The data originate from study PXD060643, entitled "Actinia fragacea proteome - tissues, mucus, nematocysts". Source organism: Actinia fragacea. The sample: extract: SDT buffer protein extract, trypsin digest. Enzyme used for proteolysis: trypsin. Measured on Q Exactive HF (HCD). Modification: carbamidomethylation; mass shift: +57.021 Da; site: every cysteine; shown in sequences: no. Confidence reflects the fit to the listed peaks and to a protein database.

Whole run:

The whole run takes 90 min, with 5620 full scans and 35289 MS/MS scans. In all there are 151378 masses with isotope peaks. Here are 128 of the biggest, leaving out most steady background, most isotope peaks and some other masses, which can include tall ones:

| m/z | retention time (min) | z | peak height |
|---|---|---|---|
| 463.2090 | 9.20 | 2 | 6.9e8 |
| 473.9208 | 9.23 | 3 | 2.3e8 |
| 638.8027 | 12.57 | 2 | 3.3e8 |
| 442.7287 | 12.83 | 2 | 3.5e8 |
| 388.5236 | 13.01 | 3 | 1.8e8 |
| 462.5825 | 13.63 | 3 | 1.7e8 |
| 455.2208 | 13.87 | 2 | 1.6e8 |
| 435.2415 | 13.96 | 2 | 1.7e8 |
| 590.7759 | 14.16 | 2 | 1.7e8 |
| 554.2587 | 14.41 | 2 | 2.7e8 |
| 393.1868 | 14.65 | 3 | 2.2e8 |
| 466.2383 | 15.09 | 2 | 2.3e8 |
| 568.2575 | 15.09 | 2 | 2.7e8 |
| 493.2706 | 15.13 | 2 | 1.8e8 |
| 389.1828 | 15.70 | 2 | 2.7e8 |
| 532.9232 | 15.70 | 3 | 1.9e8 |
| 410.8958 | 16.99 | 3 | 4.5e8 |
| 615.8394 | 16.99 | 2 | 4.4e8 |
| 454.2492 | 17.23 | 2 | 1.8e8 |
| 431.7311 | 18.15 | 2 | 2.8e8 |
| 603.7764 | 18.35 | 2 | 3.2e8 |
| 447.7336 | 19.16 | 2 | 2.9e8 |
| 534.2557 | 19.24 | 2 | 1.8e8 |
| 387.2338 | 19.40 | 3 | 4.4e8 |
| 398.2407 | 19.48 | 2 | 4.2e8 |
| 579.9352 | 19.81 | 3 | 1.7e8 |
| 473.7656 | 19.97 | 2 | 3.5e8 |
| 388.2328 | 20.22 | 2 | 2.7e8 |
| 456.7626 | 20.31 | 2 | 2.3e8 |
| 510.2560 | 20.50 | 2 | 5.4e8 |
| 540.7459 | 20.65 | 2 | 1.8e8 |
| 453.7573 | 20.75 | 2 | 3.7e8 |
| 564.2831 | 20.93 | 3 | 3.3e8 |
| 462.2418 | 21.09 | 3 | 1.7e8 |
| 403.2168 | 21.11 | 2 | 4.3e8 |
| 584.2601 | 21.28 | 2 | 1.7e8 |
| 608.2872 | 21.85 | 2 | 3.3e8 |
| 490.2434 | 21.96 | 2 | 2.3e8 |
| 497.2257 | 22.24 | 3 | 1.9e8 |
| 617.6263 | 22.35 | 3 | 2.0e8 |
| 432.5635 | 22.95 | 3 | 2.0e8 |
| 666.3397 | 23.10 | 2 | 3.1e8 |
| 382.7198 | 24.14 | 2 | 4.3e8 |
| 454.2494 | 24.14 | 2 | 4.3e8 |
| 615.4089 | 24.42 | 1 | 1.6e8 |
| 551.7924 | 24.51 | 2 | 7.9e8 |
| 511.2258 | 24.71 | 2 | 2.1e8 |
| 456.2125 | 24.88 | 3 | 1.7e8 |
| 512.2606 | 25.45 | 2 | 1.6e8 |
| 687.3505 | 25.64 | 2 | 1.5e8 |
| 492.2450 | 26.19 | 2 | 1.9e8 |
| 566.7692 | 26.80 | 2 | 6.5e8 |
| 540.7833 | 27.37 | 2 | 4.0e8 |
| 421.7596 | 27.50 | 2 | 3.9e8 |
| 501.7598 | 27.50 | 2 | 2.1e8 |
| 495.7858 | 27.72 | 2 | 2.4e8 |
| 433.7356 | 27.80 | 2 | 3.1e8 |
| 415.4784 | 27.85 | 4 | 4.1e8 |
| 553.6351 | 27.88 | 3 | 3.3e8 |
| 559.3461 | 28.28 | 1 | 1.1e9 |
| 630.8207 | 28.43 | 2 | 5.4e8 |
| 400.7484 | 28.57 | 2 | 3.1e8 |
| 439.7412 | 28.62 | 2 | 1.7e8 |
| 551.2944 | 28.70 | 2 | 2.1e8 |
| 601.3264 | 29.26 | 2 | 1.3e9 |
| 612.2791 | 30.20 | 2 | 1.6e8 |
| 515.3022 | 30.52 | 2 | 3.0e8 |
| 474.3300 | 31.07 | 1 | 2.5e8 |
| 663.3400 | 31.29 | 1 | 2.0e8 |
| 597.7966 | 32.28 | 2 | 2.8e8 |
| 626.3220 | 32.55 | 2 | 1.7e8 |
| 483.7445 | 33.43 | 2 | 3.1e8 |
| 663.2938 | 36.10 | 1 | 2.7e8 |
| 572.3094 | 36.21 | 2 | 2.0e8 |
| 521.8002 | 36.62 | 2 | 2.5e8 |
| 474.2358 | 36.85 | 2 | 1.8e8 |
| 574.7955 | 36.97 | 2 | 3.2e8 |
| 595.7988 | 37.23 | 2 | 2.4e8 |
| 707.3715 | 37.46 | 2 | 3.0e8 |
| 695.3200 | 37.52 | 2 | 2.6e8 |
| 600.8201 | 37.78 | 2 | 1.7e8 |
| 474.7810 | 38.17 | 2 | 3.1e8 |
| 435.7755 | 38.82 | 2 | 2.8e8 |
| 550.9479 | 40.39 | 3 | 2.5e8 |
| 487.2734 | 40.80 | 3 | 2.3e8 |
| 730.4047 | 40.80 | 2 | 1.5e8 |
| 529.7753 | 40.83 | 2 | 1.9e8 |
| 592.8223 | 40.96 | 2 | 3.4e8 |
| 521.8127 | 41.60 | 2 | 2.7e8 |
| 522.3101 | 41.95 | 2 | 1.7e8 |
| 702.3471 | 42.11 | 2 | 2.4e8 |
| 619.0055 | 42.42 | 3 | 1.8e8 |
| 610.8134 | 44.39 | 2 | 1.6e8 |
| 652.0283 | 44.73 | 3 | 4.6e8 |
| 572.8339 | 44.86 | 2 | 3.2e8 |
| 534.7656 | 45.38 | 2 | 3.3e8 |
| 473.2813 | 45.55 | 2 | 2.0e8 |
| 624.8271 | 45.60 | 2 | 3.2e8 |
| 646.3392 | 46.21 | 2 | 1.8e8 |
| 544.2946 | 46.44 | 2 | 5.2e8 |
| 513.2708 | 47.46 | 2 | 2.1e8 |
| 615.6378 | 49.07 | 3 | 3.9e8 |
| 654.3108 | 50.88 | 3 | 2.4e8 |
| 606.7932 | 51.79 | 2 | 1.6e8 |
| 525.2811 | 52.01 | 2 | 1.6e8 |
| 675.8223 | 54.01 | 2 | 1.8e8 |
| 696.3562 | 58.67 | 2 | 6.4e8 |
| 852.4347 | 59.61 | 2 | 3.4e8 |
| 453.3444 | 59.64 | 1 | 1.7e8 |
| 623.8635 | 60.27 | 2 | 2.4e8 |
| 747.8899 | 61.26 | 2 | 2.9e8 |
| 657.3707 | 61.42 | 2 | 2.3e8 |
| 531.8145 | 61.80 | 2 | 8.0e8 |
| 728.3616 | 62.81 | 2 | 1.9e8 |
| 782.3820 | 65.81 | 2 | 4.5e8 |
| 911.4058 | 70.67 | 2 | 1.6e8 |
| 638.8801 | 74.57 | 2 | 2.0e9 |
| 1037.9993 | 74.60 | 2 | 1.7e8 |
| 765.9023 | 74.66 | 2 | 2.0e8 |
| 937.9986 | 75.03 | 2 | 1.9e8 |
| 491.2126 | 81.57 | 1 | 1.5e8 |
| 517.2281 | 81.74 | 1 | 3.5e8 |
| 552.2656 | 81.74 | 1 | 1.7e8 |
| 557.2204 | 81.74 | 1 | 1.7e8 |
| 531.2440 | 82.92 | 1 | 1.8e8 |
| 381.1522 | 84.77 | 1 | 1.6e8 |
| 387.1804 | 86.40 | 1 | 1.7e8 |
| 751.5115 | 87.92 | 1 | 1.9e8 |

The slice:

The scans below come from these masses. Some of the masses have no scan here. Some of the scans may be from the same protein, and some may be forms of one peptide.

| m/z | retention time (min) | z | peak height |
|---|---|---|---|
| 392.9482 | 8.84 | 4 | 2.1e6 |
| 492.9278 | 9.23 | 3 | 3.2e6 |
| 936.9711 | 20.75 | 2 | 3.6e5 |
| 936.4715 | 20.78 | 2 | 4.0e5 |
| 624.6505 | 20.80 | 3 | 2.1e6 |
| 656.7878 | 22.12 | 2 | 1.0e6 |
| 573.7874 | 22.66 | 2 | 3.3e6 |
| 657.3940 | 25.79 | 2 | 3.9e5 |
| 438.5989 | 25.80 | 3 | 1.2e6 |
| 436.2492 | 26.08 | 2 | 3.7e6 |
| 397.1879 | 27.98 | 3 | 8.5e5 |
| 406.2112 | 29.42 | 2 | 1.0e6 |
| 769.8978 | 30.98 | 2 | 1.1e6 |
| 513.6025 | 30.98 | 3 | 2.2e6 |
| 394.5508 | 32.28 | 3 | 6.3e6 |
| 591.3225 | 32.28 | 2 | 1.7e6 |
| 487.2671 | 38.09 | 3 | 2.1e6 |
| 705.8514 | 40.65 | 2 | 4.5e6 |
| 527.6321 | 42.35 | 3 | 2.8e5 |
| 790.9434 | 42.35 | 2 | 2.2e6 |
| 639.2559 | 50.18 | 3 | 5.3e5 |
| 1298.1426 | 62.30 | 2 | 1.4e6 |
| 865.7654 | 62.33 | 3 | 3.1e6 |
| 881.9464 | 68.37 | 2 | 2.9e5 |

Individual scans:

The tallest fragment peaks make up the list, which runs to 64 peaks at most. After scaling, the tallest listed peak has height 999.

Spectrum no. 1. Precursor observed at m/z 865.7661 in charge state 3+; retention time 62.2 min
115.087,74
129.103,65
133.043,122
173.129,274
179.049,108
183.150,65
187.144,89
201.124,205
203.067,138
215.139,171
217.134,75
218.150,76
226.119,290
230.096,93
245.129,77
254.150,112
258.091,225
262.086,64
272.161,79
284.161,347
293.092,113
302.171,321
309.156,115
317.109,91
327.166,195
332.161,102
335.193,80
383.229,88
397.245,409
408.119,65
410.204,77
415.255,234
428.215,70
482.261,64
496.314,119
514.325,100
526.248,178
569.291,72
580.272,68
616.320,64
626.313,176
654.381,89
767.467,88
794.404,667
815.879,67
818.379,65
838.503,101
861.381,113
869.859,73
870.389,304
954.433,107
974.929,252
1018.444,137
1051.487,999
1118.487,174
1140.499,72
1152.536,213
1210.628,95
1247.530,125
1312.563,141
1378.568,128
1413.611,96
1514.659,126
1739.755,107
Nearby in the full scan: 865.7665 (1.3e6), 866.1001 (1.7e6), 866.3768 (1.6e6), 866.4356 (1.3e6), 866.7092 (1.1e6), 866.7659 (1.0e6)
Assignment: SITLVGTLAPQTTCTPCPAGSFSTK
Confidence: 99%
Source protein: UPF0577 protein KIAA1324-like (LOC116295656, A0A6P8HVN7, Actinia tenebrosa)
Ion assignments: {"y1-H2O": 129.103, "immonium C(cam)": 133.043, "a2": 173.129, "internal IT-CO": 187.144, "b2": 201.124, "internal IT": 215.139, "internal PQ": 226.119, "internal PC-CO": 230.096, "internal GTL-H2O": 254.150, "internal PC": 258.091, "internal TC": 262.086, "internal GTL": 272.161, "b3-H2O": 284.161, "b3": 302.171, "internal PQT-H2O": 309.156, "internal PQT": 327.166, "y3": 335.193, "internal TLAP": 383.229, "b4-H2O": 397.245, "b4": 415.255, "internal PQTT": 428.215, "y4": 482.261, "b5-H2O": 496.314, "b5": 514.325, "y10++": 526.248, "y5": 569.291, "y6": 626.313, "b7-H2O": 654.381, "b8-H2O": 767.467, "y8": 794.404, "b9-H2O": 838.503, "y16-H2O++": 861.381, "y16++": 870.389, "y9": 954.433, "y10": 1051.487, "y11": 1152.536, "y12": 1312.563, "y13": 1413.611, "y14": 1514.659, "y16": 1739.755}

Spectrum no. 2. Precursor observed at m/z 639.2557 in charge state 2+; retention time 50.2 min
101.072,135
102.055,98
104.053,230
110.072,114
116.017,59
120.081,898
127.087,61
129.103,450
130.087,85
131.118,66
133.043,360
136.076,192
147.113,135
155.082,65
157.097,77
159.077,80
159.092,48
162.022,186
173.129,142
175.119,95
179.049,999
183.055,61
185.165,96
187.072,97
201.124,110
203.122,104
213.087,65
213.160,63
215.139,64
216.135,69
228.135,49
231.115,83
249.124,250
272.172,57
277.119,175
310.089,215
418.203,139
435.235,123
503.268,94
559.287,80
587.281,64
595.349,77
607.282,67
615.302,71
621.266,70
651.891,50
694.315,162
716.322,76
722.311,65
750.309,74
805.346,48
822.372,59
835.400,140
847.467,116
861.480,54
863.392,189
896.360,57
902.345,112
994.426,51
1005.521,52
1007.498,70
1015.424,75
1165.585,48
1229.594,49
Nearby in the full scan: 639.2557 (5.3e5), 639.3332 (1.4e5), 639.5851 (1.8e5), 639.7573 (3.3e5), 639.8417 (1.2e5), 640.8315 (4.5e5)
Assignment: unknown

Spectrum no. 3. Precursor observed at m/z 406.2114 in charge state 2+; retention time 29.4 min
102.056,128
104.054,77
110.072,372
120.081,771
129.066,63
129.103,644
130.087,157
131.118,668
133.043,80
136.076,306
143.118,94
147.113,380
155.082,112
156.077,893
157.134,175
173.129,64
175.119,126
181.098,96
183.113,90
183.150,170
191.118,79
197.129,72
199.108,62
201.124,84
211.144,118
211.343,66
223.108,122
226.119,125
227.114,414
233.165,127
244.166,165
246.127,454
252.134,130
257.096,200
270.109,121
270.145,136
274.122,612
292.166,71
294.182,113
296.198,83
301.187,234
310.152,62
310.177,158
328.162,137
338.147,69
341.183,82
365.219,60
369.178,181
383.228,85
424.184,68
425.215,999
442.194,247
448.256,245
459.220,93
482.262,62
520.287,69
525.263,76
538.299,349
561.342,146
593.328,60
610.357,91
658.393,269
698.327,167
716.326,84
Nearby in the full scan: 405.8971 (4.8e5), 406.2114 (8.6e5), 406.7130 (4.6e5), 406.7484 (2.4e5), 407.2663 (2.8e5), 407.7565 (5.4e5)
Assignment: LCLPTAH
Confidence: 99%
Source protein: UPF0577 protein KIAA1324-like (LOC116295656, A0A6P8HVN7, Actinia tenebrosa)
Ion assignments: {"immonium H": 110.072, "immonium C(cam)": 133.043, "y1": 156.077, "y2": 227.114, "a2": 246.127, "internal PTA-H2O": 252.134, "internal PTA": 270.145, "b2": 274.122, "y3-H2O": 310.152, "y3": 328.162, "internal LPTA": 383.228, "y4": 425.215, "y5-H2O": 520.287, "y5": 538.299, "y6": 698.327}

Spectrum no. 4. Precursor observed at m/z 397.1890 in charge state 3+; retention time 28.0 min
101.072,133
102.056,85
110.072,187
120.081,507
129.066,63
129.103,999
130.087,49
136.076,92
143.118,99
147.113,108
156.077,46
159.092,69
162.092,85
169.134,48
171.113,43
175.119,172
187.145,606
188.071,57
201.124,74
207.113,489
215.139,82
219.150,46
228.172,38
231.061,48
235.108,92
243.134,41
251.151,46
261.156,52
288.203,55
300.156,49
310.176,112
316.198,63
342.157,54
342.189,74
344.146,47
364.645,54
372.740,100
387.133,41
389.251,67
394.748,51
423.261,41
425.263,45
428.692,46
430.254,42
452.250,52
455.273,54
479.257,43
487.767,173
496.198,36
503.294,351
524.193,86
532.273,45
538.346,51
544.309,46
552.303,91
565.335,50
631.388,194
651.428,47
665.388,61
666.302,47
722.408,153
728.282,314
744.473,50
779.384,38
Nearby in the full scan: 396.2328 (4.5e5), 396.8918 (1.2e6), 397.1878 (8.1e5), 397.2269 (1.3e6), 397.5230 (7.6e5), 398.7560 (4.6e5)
Assignment: SFVKPCEHW
Confidence: 55%
Other contenders: anything else 45%
Source protein: UPF0577 protein KIAA1324-like (LOC116295656, A0A6P8HVN7, Actinia tenebrosa), if the peptide is right
Ion assignments: {"immonium E": 102.056, "immonium H": 110.072, "immonium F": 120.081, "immonium W": 159.092, "a2": 207.113, "b2": 235.108, "y2": 342.157, "y5++": 364.645, "internal PCE": 387.133, "y6++": 428.692, "internal PCEH": 524.193, "y5": 728.282}

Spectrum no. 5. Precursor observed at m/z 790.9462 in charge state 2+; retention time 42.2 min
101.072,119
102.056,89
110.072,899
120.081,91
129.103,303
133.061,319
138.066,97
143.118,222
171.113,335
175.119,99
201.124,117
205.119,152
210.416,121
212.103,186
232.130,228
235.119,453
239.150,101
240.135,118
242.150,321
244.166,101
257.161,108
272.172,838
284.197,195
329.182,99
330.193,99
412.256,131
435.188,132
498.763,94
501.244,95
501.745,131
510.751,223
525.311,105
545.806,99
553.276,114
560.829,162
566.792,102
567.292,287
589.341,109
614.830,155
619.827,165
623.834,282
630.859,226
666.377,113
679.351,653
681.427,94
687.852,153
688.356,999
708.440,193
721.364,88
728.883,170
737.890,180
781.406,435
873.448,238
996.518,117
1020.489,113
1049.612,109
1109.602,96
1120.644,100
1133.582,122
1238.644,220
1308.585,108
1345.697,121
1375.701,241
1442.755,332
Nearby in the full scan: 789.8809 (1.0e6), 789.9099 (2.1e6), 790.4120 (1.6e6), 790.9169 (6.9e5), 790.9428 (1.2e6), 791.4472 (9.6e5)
Assignment: AVIQKPAPPFAGTAVN
Confidence: 99%
Source protein: thioredoxin-dependent peroxiredoxin (LOC116290923, A0A6P8HMN3, Actinia tenebrosa)
Ion assignments: {"immonium Q": 101.072, "immonium F": 120.081, "y1": 133.061, "a2": 143.118, "b2": 171.113, "y2": 232.130, "b3": 284.197, "internal GTAV": 329.182, "b4": 412.256, "b10++": 525.311, "b11++": 560.829, "b12++": 589.341, "b13-H2O++": 630.859, "b14-H2O++": 666.377, "b7": 708.440, "y9": 873.448, "b10": 1049.612, "b11": 1120.644}

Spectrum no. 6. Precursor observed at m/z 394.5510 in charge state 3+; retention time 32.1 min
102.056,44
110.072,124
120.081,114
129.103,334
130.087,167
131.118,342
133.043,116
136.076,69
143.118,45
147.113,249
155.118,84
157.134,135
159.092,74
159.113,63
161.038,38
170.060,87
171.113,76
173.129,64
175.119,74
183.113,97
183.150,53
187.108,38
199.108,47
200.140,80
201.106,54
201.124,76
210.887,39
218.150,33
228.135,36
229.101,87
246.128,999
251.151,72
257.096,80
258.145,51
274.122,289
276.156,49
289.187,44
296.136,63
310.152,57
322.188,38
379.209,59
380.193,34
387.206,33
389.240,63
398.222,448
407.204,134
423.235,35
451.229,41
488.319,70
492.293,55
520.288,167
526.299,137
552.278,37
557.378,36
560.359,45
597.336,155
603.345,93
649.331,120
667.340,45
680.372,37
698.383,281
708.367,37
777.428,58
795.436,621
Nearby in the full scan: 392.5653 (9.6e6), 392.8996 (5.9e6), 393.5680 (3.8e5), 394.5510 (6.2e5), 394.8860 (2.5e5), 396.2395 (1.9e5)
Compared with scan 3, the neutral mass is about 370.22 Da heavier. The peaks in common include scan 3's b2. Moved by the same mass: that scan's y1 to 526.299 (y4 here), y2 to 597.336 (y5 here), y3 to 698.383 (y6 here), y4 to 795.436 (y7 here).
Assignment: LCLPTAHLEK
Confidence: 99%
Source protein: UPF0577 protein KIAA1324-like (LOC116295656, A0A6P8HVN7, Actinia tenebrosa)
Ion assignments: {"immonium E": 102.056, "immonium H": 110.072, "y1-H2O": 129.103, "y1-NH3": 130.087, "immonium C(cam)": 133.043, "y1": 147.113, "internal PT-CO": 171.113, "internal PT": 199.108, "a2": 246.128, "internal HL": 251.151, "y2-H2O": 258.145, "b2": 274.122, "y2": 276.156, "internal TAH": 310.152, "internal AHL": 322.188, "internal HLE": 380.193, "b3": 387.206, "y3": 389.240, "y7++": 398.222, "internal PTAH": 407.204, "internal TAHL": 423.235, "internal AHLE": 451.229, "internal PTAHL": 520.288, "y4": 526.299, "y5": 597.336, "internal PTAHLE": 649.331, "y6-H2O": 680.372, "y6": 698.383, "y7-H2O": 777.428, "y7": 795.436}

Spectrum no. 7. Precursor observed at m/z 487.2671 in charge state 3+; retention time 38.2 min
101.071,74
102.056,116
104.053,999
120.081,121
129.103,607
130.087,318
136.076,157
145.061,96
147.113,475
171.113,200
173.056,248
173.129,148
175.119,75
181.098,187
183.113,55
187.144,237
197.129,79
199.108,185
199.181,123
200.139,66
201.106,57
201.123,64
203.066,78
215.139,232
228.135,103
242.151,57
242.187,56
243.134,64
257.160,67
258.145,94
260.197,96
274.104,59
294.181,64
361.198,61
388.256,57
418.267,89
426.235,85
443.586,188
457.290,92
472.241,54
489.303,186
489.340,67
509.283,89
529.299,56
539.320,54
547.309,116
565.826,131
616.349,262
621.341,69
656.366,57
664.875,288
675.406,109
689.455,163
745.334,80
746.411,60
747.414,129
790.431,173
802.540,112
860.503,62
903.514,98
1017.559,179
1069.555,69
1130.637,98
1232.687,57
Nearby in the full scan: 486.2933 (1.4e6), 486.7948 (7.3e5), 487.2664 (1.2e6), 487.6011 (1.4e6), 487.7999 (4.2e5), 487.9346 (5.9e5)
Assignment: MPTLNLDKESAIK
Confidence: 99%
Source protein: Cell wall protein IFF6-like (LOC116299667, A0A6P8IAK3, Actinia tenebrosa)
Ion assignments: {"immonium E": 102.056, "immonium M": 104.053, "y1-H2O": 129.103, "y1-NH3": 130.087, "y1": 147.113, "internal PT-CO": 171.113, "internal PT-H2O": 181.098, "internal TL-CO": 187.144, "internal TL-H2O": 197.129, "internal PT": 199.108, "internal LN-CO": 200.139, "a2": 201.106, "y4-NH3++": 201.123, "internal TL": 215.139, "internal LN": 228.135, "y2-H2O": 242.187, "internal KE": 258.145, "y2": 260.197, "y4": 418.267, "internal PTLN": 426.235, "y12+++": 443.586, "y9++": 509.283, "y5-H2O": 529.299, "internal PTLNL": 539.320, "y5": 547.309, "y10++": 565.826, "y11++": 616.349, "y12-NH3++": 656.366, "y12++": 664.875, "y6": 675.406, "y7": 790.431, "y8": 903.514, "y9": 1017.559, "y10": 1130.637}

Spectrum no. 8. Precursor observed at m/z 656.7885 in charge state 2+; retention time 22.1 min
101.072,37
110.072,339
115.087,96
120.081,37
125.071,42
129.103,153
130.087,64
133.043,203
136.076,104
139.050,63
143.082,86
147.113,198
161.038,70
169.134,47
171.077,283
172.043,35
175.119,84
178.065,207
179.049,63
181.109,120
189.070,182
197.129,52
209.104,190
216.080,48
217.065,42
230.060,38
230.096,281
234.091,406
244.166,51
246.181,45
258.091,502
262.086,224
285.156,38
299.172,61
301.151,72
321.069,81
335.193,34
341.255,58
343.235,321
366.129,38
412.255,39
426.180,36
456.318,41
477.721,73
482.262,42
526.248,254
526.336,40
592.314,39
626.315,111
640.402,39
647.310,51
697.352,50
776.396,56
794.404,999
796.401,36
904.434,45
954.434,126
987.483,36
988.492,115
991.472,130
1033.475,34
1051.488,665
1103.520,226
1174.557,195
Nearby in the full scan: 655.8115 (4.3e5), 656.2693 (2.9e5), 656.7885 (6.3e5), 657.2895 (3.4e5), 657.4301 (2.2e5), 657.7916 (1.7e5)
Compared with scan 1, this peptide measures about 1282.71 Da lighter. Shared peaks include scan 1's y3, y4, y6, y8, y9, y10 and y10++.
Assignment: CTPCPAGSFSTK
Confidence: 99%
Source protein: UPF0577 protein KIAA1324-like (LOC116295656, A0A6P8HVN7, Actinia tenebrosa)
Ion assignments: {"immonium F": 120.081, "y1-H2O": 129.103, "y1-NH3": 130.087, "a1": 133.043, "y1": 147.113, "internal PC-CO": 230.096, "a2": 234.091, "internal PC": 258.091, "b2": 262.086, "y3": 335.193, "internal PCPA": 426.180, "y9++": 477.721, "y4": 482.262, "y10++": 526.248, "y6": 626.315, "y7": 697.352, "y8-H2O": 776.396, "y8": 794.404, "y9": 954.434, "y10-H2O": 1033.475, "y10": 1051.488}

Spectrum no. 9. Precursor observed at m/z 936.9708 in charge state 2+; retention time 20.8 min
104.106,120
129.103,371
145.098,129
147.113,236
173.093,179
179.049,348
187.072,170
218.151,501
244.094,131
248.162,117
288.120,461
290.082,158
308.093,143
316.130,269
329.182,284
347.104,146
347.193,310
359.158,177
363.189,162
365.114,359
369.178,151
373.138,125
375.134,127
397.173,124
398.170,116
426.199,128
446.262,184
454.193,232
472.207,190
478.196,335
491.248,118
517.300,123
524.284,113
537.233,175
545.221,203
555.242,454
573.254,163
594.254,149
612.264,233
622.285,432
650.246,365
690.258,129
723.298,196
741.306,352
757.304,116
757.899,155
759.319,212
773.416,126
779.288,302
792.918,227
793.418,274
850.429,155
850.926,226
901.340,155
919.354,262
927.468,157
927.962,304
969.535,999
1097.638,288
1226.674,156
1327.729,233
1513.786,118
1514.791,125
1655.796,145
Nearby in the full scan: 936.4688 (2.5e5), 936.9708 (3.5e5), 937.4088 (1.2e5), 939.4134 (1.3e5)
Assignment: TADAGETEKPVQQAVEAK isolated at M+1
Confidence: 99%
Source protein: Cell wall protein IFF6-like (LOC116299667, A0A6P8IAK3, Actinia tenebrosa)
Ion assignments: {"y1-H2O": 129.103, "a2": 145.098, "y1": 147.113, "b2": 173.093, "internal AD": 187.072, "y2": 218.151, "internal DAG": 244.094, "b3": 288.120, "y3-H2O": 329.182, "y3": 347.193, "b4": 359.158, "internal DAGE": 373.138, "b5-H2O": 398.170, "y4": 446.262, "y5": 517.300, "internal PVQQA": 524.284, "b6": 545.221, "b8-H2O": 757.304, "y7": 773.416, "y15++": 792.918, "y15++ M+1": 793.418, "y16++": 850.429, "y16++ M+1": 850.926, "prec-H2O++": 927.468, "prec-NH3++": 927.962, "y9": 969.535, "y10": 1097.638, "y11": 1226.674, "y12": 1327.729, "y14": 1513.786, "y14 M+1": 1514.791}

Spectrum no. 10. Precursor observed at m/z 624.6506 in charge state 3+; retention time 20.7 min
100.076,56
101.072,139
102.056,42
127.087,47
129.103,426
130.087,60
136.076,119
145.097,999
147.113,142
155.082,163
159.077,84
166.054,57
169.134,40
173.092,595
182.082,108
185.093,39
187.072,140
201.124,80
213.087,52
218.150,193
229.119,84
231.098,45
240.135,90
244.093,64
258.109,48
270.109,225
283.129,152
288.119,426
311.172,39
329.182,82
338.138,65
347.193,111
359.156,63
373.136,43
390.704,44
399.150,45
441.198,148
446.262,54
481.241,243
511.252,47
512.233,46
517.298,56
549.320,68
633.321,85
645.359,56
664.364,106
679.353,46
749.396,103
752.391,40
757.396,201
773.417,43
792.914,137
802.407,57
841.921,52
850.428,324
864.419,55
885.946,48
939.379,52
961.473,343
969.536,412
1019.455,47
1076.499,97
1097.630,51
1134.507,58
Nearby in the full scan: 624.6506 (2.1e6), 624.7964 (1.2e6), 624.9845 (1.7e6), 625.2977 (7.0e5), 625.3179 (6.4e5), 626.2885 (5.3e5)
Assignment: TADAGETEKPVQQAVEAK
Confidence: 99%
Source protein: Cell wall protein IFF6-like (LOC116299667, A0A6P8IAK3, Actinia tenebrosa)
Ion assignments: {"immonium Q": 101.072, "immonium E": 102.056, "y1-H2O": 129.103, "y1-NH3": 130.087, "a2": 145.097, "y1": 147.113, "b2-H2O": 155.082, "internal AD-CO": 159.077, "b2": 173.092, "internal AD": 187.072, "y2-NH3": 201.124, "internal ET-H2O": 213.087, "y2": 218.150, "internal VE": 229.119, "internal ET": 231.098, "internal DAG": 244.093, "internal ADA": 258.109, "b3-H2O": 270.109, "b3": 288.119, "y3-H2O": 329.182, "y3": 347.193, "b4": 359.156, "internal DAGE": 373.136, "y4": 446.262, "y5": 517.298, "y10++": 549.320, "y6": 645.359, "y12++": 664.364, "y14++": 757.396, "y7": 773.417, "y15++": 792.914, "y16-NH3++": 841.921, "y16++": 850.428, "y17++": 885.946, "y9": 969.536, "y10": 1097.630}

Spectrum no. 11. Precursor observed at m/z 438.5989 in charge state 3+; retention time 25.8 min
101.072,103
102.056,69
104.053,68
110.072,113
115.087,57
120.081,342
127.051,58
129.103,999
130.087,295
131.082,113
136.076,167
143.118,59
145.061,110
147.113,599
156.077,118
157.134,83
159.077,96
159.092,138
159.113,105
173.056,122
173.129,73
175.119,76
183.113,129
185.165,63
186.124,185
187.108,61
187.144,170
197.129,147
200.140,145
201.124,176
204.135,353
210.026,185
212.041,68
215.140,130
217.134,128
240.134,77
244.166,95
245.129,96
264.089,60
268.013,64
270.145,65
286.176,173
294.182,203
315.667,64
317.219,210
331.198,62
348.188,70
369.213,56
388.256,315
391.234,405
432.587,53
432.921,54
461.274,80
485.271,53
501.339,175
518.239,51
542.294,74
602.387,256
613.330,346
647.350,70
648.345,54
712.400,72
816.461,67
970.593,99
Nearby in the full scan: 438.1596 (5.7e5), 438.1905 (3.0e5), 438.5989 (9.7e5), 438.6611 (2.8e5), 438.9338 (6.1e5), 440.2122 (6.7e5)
Assignment: ASGKPTAVTLAIGK
Confidence: 99%
Source protein: Betaine--homocysteine S-methyltransferase 1-like (LOC116295943, A0A6P8HTN5, Actinia tenebrosa)
Ion assignments: {"y1-H2O": 129.103, "y1-NH3": 130.087, "a2": 131.082, "y1": 147.113, "b2": 159.077, "y3++": 159.113, "y2-H2O": 186.124, "y2-NH3": 187.108, "y2": 204.135, "internal PTA": 270.145, "internal TLA": 286.176, "y3": 317.219, "b8-NH3++": 348.188, "internal PTAV": 369.213, "y4": 388.256, "prec-NH3+++": 432.921, "y5": 501.339, "b6": 542.294, "y6": 602.387, "b7": 613.330, "b8": 712.400, "y10": 970.593}

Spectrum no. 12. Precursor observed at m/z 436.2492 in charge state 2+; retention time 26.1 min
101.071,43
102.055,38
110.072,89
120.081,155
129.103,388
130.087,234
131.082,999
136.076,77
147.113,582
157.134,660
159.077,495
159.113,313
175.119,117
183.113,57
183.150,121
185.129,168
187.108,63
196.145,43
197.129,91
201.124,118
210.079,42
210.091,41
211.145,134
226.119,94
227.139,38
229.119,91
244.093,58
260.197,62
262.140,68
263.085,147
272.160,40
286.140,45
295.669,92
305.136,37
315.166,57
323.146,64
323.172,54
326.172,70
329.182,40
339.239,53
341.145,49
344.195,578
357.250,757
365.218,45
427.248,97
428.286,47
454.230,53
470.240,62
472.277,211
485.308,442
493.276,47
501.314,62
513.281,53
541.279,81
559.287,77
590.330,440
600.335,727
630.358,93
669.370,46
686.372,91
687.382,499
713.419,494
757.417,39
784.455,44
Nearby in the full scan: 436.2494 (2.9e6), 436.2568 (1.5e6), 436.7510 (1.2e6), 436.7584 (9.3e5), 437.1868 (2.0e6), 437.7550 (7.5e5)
Assignment: SALDGAPLK
Confidence: 99%
Source protein: Cell wall protein IFF6-like (LOC116299667, A0A6P8IAK3, Actinia tenebrosa)
Ion assignments: {"y1-H2O": 129.103, "y1-NH3": 130.087, "a2": 131.082, "y1": 147.113, "internal AL-CO": 157.134, "b2": 159.077, "internal PL-CO": 183.150, "internal AL": 185.129, "internal LD-CO": 201.124, "internal PL": 211.145, "internal GAP": 226.119, "internal LD": 229.119, "internal DGA": 244.093, "y2": 260.197, "b3": 272.160, "internal LDG": 286.140, "y3-H2O": 339.239, "internal DGAP": 341.145, "y3": 357.250, "y4": 428.286, "y5": 485.308, "y6": 600.335, "y7": 713.419, "y8": 784.455}

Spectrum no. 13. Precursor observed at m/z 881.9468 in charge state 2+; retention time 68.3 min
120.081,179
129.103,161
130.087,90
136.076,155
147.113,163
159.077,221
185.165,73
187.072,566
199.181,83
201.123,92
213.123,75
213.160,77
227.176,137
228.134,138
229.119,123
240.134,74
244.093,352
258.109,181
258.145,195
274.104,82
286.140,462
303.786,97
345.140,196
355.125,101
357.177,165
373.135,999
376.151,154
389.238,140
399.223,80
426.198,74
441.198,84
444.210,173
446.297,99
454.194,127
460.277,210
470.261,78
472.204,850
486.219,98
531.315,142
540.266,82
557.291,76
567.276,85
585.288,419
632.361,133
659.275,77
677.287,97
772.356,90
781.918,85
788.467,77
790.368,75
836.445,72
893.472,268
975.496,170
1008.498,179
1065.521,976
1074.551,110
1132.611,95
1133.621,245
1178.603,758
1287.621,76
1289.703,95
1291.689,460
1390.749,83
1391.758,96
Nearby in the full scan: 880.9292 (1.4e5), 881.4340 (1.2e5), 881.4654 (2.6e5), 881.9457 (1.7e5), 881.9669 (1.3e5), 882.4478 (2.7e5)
Assignment: DAGEVIIGDGGFTAALEK
Confidence: 99%
Source protein: Betaine--homocysteine S-methyltransferase 1-like (LOC116295943, A0A6P8HTN5, Actinia tenebrosa)
Ion assignments: {"immonium F": 120.081, "y1-H2O": 129.103, "y1-NH3": 130.087, "y1": 147.113, "a2": 159.077, "internal VI-CO": 185.165, "b2": 187.072, "internal II-CO": 199.181, "internal EV-CO": 201.123, "internal VI": 213.160, "internal II": 227.176, "internal EV": 229.119, "b3": 244.093, "internal AGE": 258.109, "y2-H2O": 258.145, "internal GEV": 286.140, "a4": 345.140, "b4-H2O": 355.125, "internal AGEV": 357.177, "b4": 373.135, "y3": 389.238, "internal GEVI": 399.223, "a5": 444.210, "b5-H2O": 454.194, "y4": 460.277, "b5": 472.204, "y5": 531.315, "a6": 557.291, "b6-H2O": 567.276, "b6": 585.288, "y6": 632.361, "y8": 836.445, "y9": 893.472, "y10": 1008.498, "y11": 1065.521, "y12": 1178.603, "y13": 1291.689, "y14": 1390.749, "y14 M+1": 1391.758}

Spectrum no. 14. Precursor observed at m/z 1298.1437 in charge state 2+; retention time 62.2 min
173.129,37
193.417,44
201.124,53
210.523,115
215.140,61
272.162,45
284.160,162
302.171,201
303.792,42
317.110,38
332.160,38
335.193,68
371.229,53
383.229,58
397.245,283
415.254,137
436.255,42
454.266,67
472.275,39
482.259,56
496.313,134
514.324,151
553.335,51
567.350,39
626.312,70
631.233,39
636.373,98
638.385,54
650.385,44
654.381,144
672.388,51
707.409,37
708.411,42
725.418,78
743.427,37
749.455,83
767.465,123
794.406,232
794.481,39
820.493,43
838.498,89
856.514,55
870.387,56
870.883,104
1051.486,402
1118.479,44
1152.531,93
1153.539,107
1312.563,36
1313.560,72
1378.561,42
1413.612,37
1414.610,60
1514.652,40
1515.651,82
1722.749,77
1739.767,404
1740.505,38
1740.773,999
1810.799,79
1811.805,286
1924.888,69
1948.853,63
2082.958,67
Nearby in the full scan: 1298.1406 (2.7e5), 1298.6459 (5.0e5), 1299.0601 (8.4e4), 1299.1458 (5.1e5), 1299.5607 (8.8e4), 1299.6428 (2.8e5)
Same neutral mass as scan 1, in a different charge state and at about the same time. Recurring here: scan 1's y8, y10, y11, y12, y13, y14, y16 and y16++.
Assignment: SITLVGTLAPQTTCTPCPAGSFSTK
Confidence: 99%
Source protein: UPF0577 protein KIAA1324-like (LOC116295656, A0A6P8HVN7, Actinia tenebrosa)
Ion assignments: {"a2": 173.129, "b2": 201.124, "internal IT": 215.140, "internal GTL": 272.162, "b3-H2O": 284.160, "b3": 302.171, "y3": 335.193, "internal TLVG": 371.229, "internal TLAP": 383.229, "b4-H2O": 397.245, "b4": 415.254, "y4": 482.259, "b5-H2O": 496.313, "b5": 514.324, "b6-H2O": 553.335, "y6": 626.312, "b7-H2O": 654.381, "b7": 672.388, "b8-H2O": 767.465, "y8": 794.406, "b9-H2O": 838.498, "b9": 856.514, "y16++": 870.387, "y16++ M+1": 870.883, "y10": 1051.486, "y11": 1152.531, "y11 M+1": 1153.539, "y12": 1312.563, "y13": 1413.612, "y13 M+1": 1414.610, "y14": 1514.652, "y16-NH3": 1722.749, "y16": 1739.767, "y17": 1810.799}

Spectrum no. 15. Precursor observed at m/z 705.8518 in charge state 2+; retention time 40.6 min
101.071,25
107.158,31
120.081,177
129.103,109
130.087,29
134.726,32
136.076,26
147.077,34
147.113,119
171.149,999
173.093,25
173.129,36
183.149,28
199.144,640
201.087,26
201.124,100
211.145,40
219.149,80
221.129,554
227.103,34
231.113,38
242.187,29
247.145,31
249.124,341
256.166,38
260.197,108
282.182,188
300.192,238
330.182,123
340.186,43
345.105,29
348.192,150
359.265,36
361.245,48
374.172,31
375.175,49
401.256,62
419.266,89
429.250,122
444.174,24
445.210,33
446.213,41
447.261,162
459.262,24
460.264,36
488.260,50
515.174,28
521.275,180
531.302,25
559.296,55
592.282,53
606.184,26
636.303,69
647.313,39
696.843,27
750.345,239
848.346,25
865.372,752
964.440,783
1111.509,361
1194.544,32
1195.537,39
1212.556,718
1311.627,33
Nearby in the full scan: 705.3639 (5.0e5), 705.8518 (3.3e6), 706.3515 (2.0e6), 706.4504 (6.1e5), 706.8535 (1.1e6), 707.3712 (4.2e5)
Assignment: VVTFVDNDCTLK
Confidence: 99%
Source protein: UPF0577 protein KIAA1324-like (LOC116295656, A0A6P8HVN7, Actinia tenebrosa)
Ion assignments: {"immonium F": 120.081, "y1-H2O": 129.103, "y1-NH3": 130.087, "y1": 147.113, "a2": 171.149, "internal VT-CO": 173.129, "b2": 199.144, "internal VT": 201.124, "internal FV-CO": 219.149, "internal TF-CO": 221.129, "internal TF-H2O": 231.113, "y2-H2O": 242.187, "internal FV": 247.145, "internal TF": 249.124, "y2": 260.197, "b3-H2O": 282.182, "b3": 300.192, "internal VTF-H2O": 330.182, "internal DND": 345.105, "internal VTF": 348.192, "y3": 361.245, "a4": 419.266, "b4-H2O": 429.250, "internal VDND": 444.174, "b4": 447.261, "y4": 521.275, "y5": 636.303, "y11-H2O++": 647.313, "prec-H2O++": 696.843, "y6": 750.345, "y7-NH3": 848.346, "y7": 865.372, "y8": 964.440, "y9": 1111.509, "y10-H2O": 1194.544, "y10-NH3": 1195.537, "y10": 1212.556, "y11": 1311.627}

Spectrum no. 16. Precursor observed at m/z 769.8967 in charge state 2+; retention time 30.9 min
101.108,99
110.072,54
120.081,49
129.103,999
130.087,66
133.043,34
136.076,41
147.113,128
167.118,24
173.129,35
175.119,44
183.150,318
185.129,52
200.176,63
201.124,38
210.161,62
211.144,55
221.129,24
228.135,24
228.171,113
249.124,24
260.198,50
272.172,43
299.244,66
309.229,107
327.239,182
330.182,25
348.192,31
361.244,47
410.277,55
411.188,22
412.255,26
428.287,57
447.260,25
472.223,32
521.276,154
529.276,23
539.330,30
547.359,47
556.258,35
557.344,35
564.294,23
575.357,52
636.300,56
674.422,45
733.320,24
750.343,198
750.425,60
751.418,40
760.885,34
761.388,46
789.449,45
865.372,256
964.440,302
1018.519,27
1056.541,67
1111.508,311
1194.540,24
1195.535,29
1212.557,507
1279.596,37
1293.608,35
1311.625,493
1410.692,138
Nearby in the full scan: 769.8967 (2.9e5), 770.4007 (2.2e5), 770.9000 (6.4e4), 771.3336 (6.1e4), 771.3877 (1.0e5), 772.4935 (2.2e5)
Compared with scan 15, this peptide measures about 128.09 Da heavier. Shared peaks include scan 15's y4, y5, y6, y7, y8, y9, y10 and y11. Moved by the same mass: that scan's b2 to 327.239 (b3 here), b3 to 428.287 (b4 here), b4 to 575.357 (b5 here).
Assignment: KVVTFVDNDCTLK
Confidence: 99%
Source protein: UPF0577 protein KIAA1324-like (LOC116295656, A0A6P8HVN7, Actinia tenebrosa)
Ion assignments: {"a1": 101.108, "immonium F": 120.081, "y1-H2O": 129.103, "y1-NH3": 130.087, "immonium C(cam)": 133.043, "y1": 147.113, "internal VT-CO": 173.129, "a2": 200.176, "internal VT": 201.124, "b2-H2O": 210.161, "b2-NH3": 211.144, "internal TF-CO": 221.129, "b2": 228.171, "internal TF": 249.124, "y2": 260.198, "a3": 299.244, "b3-H2O": 309.229, "b3": 327.239, "internal VTF-H2O": 330.182, "internal VTF": 348.192, "y3": 361.244, "b4-H2O": 410.277, "b4": 428.287, "internal VVTF": 447.260, "y4": 521.276, "a5": 547.359, "y9++": 556.258, "b5-H2O": 557.344, "b5": 575.357, "y5": 636.300, "b6": 674.422, "y6-NH3": 733.320, "y6": 750.343, "prec-H2O++": 760.885, "prec-NH3++": 761.388, "b7": 789.449, "y7": 865.372, "y8": 964.440, "b9": 1018.519, "y9": 1111.508, "y10-H2O": 1194.540, "y10-NH3": 1195.535, "y10": 1212.557, "b11": 1279.596, "y11-H2O": 1293.608, "y11": 1311.625, "y12": 1410.692}

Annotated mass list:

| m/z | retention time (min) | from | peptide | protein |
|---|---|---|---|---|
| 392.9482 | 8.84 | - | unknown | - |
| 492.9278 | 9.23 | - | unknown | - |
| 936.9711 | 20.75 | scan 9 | TADAGETEKPVQQAVEAK isolated at M+1 | Cell wall protein IFF6-like (A0A6P8IAK3) |
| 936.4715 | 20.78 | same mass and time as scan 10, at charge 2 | TADAGETEKPVQQAVEAK | Cell wall protein IFF6-like (A0A6P8IAK3) |
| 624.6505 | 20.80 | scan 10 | TADAGETEKPVQQAVEAK | Cell wall protein IFF6-like (A0A6P8IAK3) |
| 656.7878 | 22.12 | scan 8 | CTPCPAGSFSTK | UPF0577 protein KIAA1324-like (A0A6P8HVN7) |
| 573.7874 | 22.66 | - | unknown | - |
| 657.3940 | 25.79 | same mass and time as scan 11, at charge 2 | ASGKPTAVTLAIGK | Betaine--homocysteine S-methyltransferase 1-like (A0A6P8HTN5) |
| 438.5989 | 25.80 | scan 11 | ASGKPTAVTLAIGK | Betaine--homocysteine S-methyltransferase 1-like (A0A6P8HTN5) |
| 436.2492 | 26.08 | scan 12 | SALDGAPLK | Cell wall protein IFF6-like (A0A6P8IAK3) |
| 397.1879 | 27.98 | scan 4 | SFVKPCEHW (uncertain) | UPF0577 protein KIAA1324-like (A0A6P8HVN7), if the peptide is right |
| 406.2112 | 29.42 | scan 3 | LCLPTAH | UPF0577 protein KIAA1324-like (A0A6P8HVN7) |
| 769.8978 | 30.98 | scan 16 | KVVTFVDNDCTLK | UPF0577 protein KIAA1324-like (A0A6P8HVN7) |
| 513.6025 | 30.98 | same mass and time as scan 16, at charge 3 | KVVTFVDNDCTLK | UPF0577 protein KIAA1324-like (A0A6P8HVN7) |
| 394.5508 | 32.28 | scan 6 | LCLPTAHLEK | UPF0577 protein KIAA1324-like (A0A6P8HVN7) |
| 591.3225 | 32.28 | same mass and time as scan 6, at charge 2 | LCLPTAHLEK | UPF0577 protein KIAA1324-like (A0A6P8HVN7) |
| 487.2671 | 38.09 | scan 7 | MPTLNLDKESAIK | Cell wall protein IFF6-like (A0A6P8IAK3) |
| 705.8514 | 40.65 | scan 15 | VVTFVDNDCTLK | UPF0577 protein KIAA1324-like (A0A6P8HVN7) |
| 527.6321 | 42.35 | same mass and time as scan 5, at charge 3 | AVIQKPAPPFAGTAVN | thioredoxin-dependent peroxiredoxin (A0A6P8HMN3) |
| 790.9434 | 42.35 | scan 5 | AVIQKPAPPFAGTAVN | thioredoxin-dependent peroxiredoxin (A0A6P8HMN3) |
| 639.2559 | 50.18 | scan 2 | unknown | - |
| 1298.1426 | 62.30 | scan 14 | SITLVGTLAPQTTCTPCPAGSFSTK | UPF0577 protein KIAA1324-like (A0A6P8HVN7) |
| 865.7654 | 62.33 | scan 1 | SITLVGTLAPQTTCTPCPAGSFSTK | UPF0577 protein KIAA1324-like (A0A6P8HVN7) |
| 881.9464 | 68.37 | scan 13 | DAGEVIIGDGGFTAALEK | Betaine--homocysteine S-methyltransferase 1-like (A0A6P8HTN5) |

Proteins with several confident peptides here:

- Scans 1, 3, 6, 8, 14, 15 and 16: 6 peptides of UPF0577 protein KIAA1324-like (LOC116295656, A0A6P8HVN7, Actinia tenebrosa). These scans cover residues 44-56, 248-272 and 359-368 of its 994 residues. Scan 4 may belong here too.
- Scans 7, 9, 10 and 12: 3 peptides of Cell wall protein IFF6-like (LOC116299667, A0A6P8IAK3, Actinia tenebrosa). These scans cover residues 420-437, 765-773 and 868-880 of its 1271 residues.
- Scans 11 and 13: 2 peptides of Betaine--homocysteine S-methyltransferase 1-like (LOC116295943, A0A6P8HTN5, Actinia tenebrosa). These scans cover residues 23-40 and 180-193 of its 380 residues.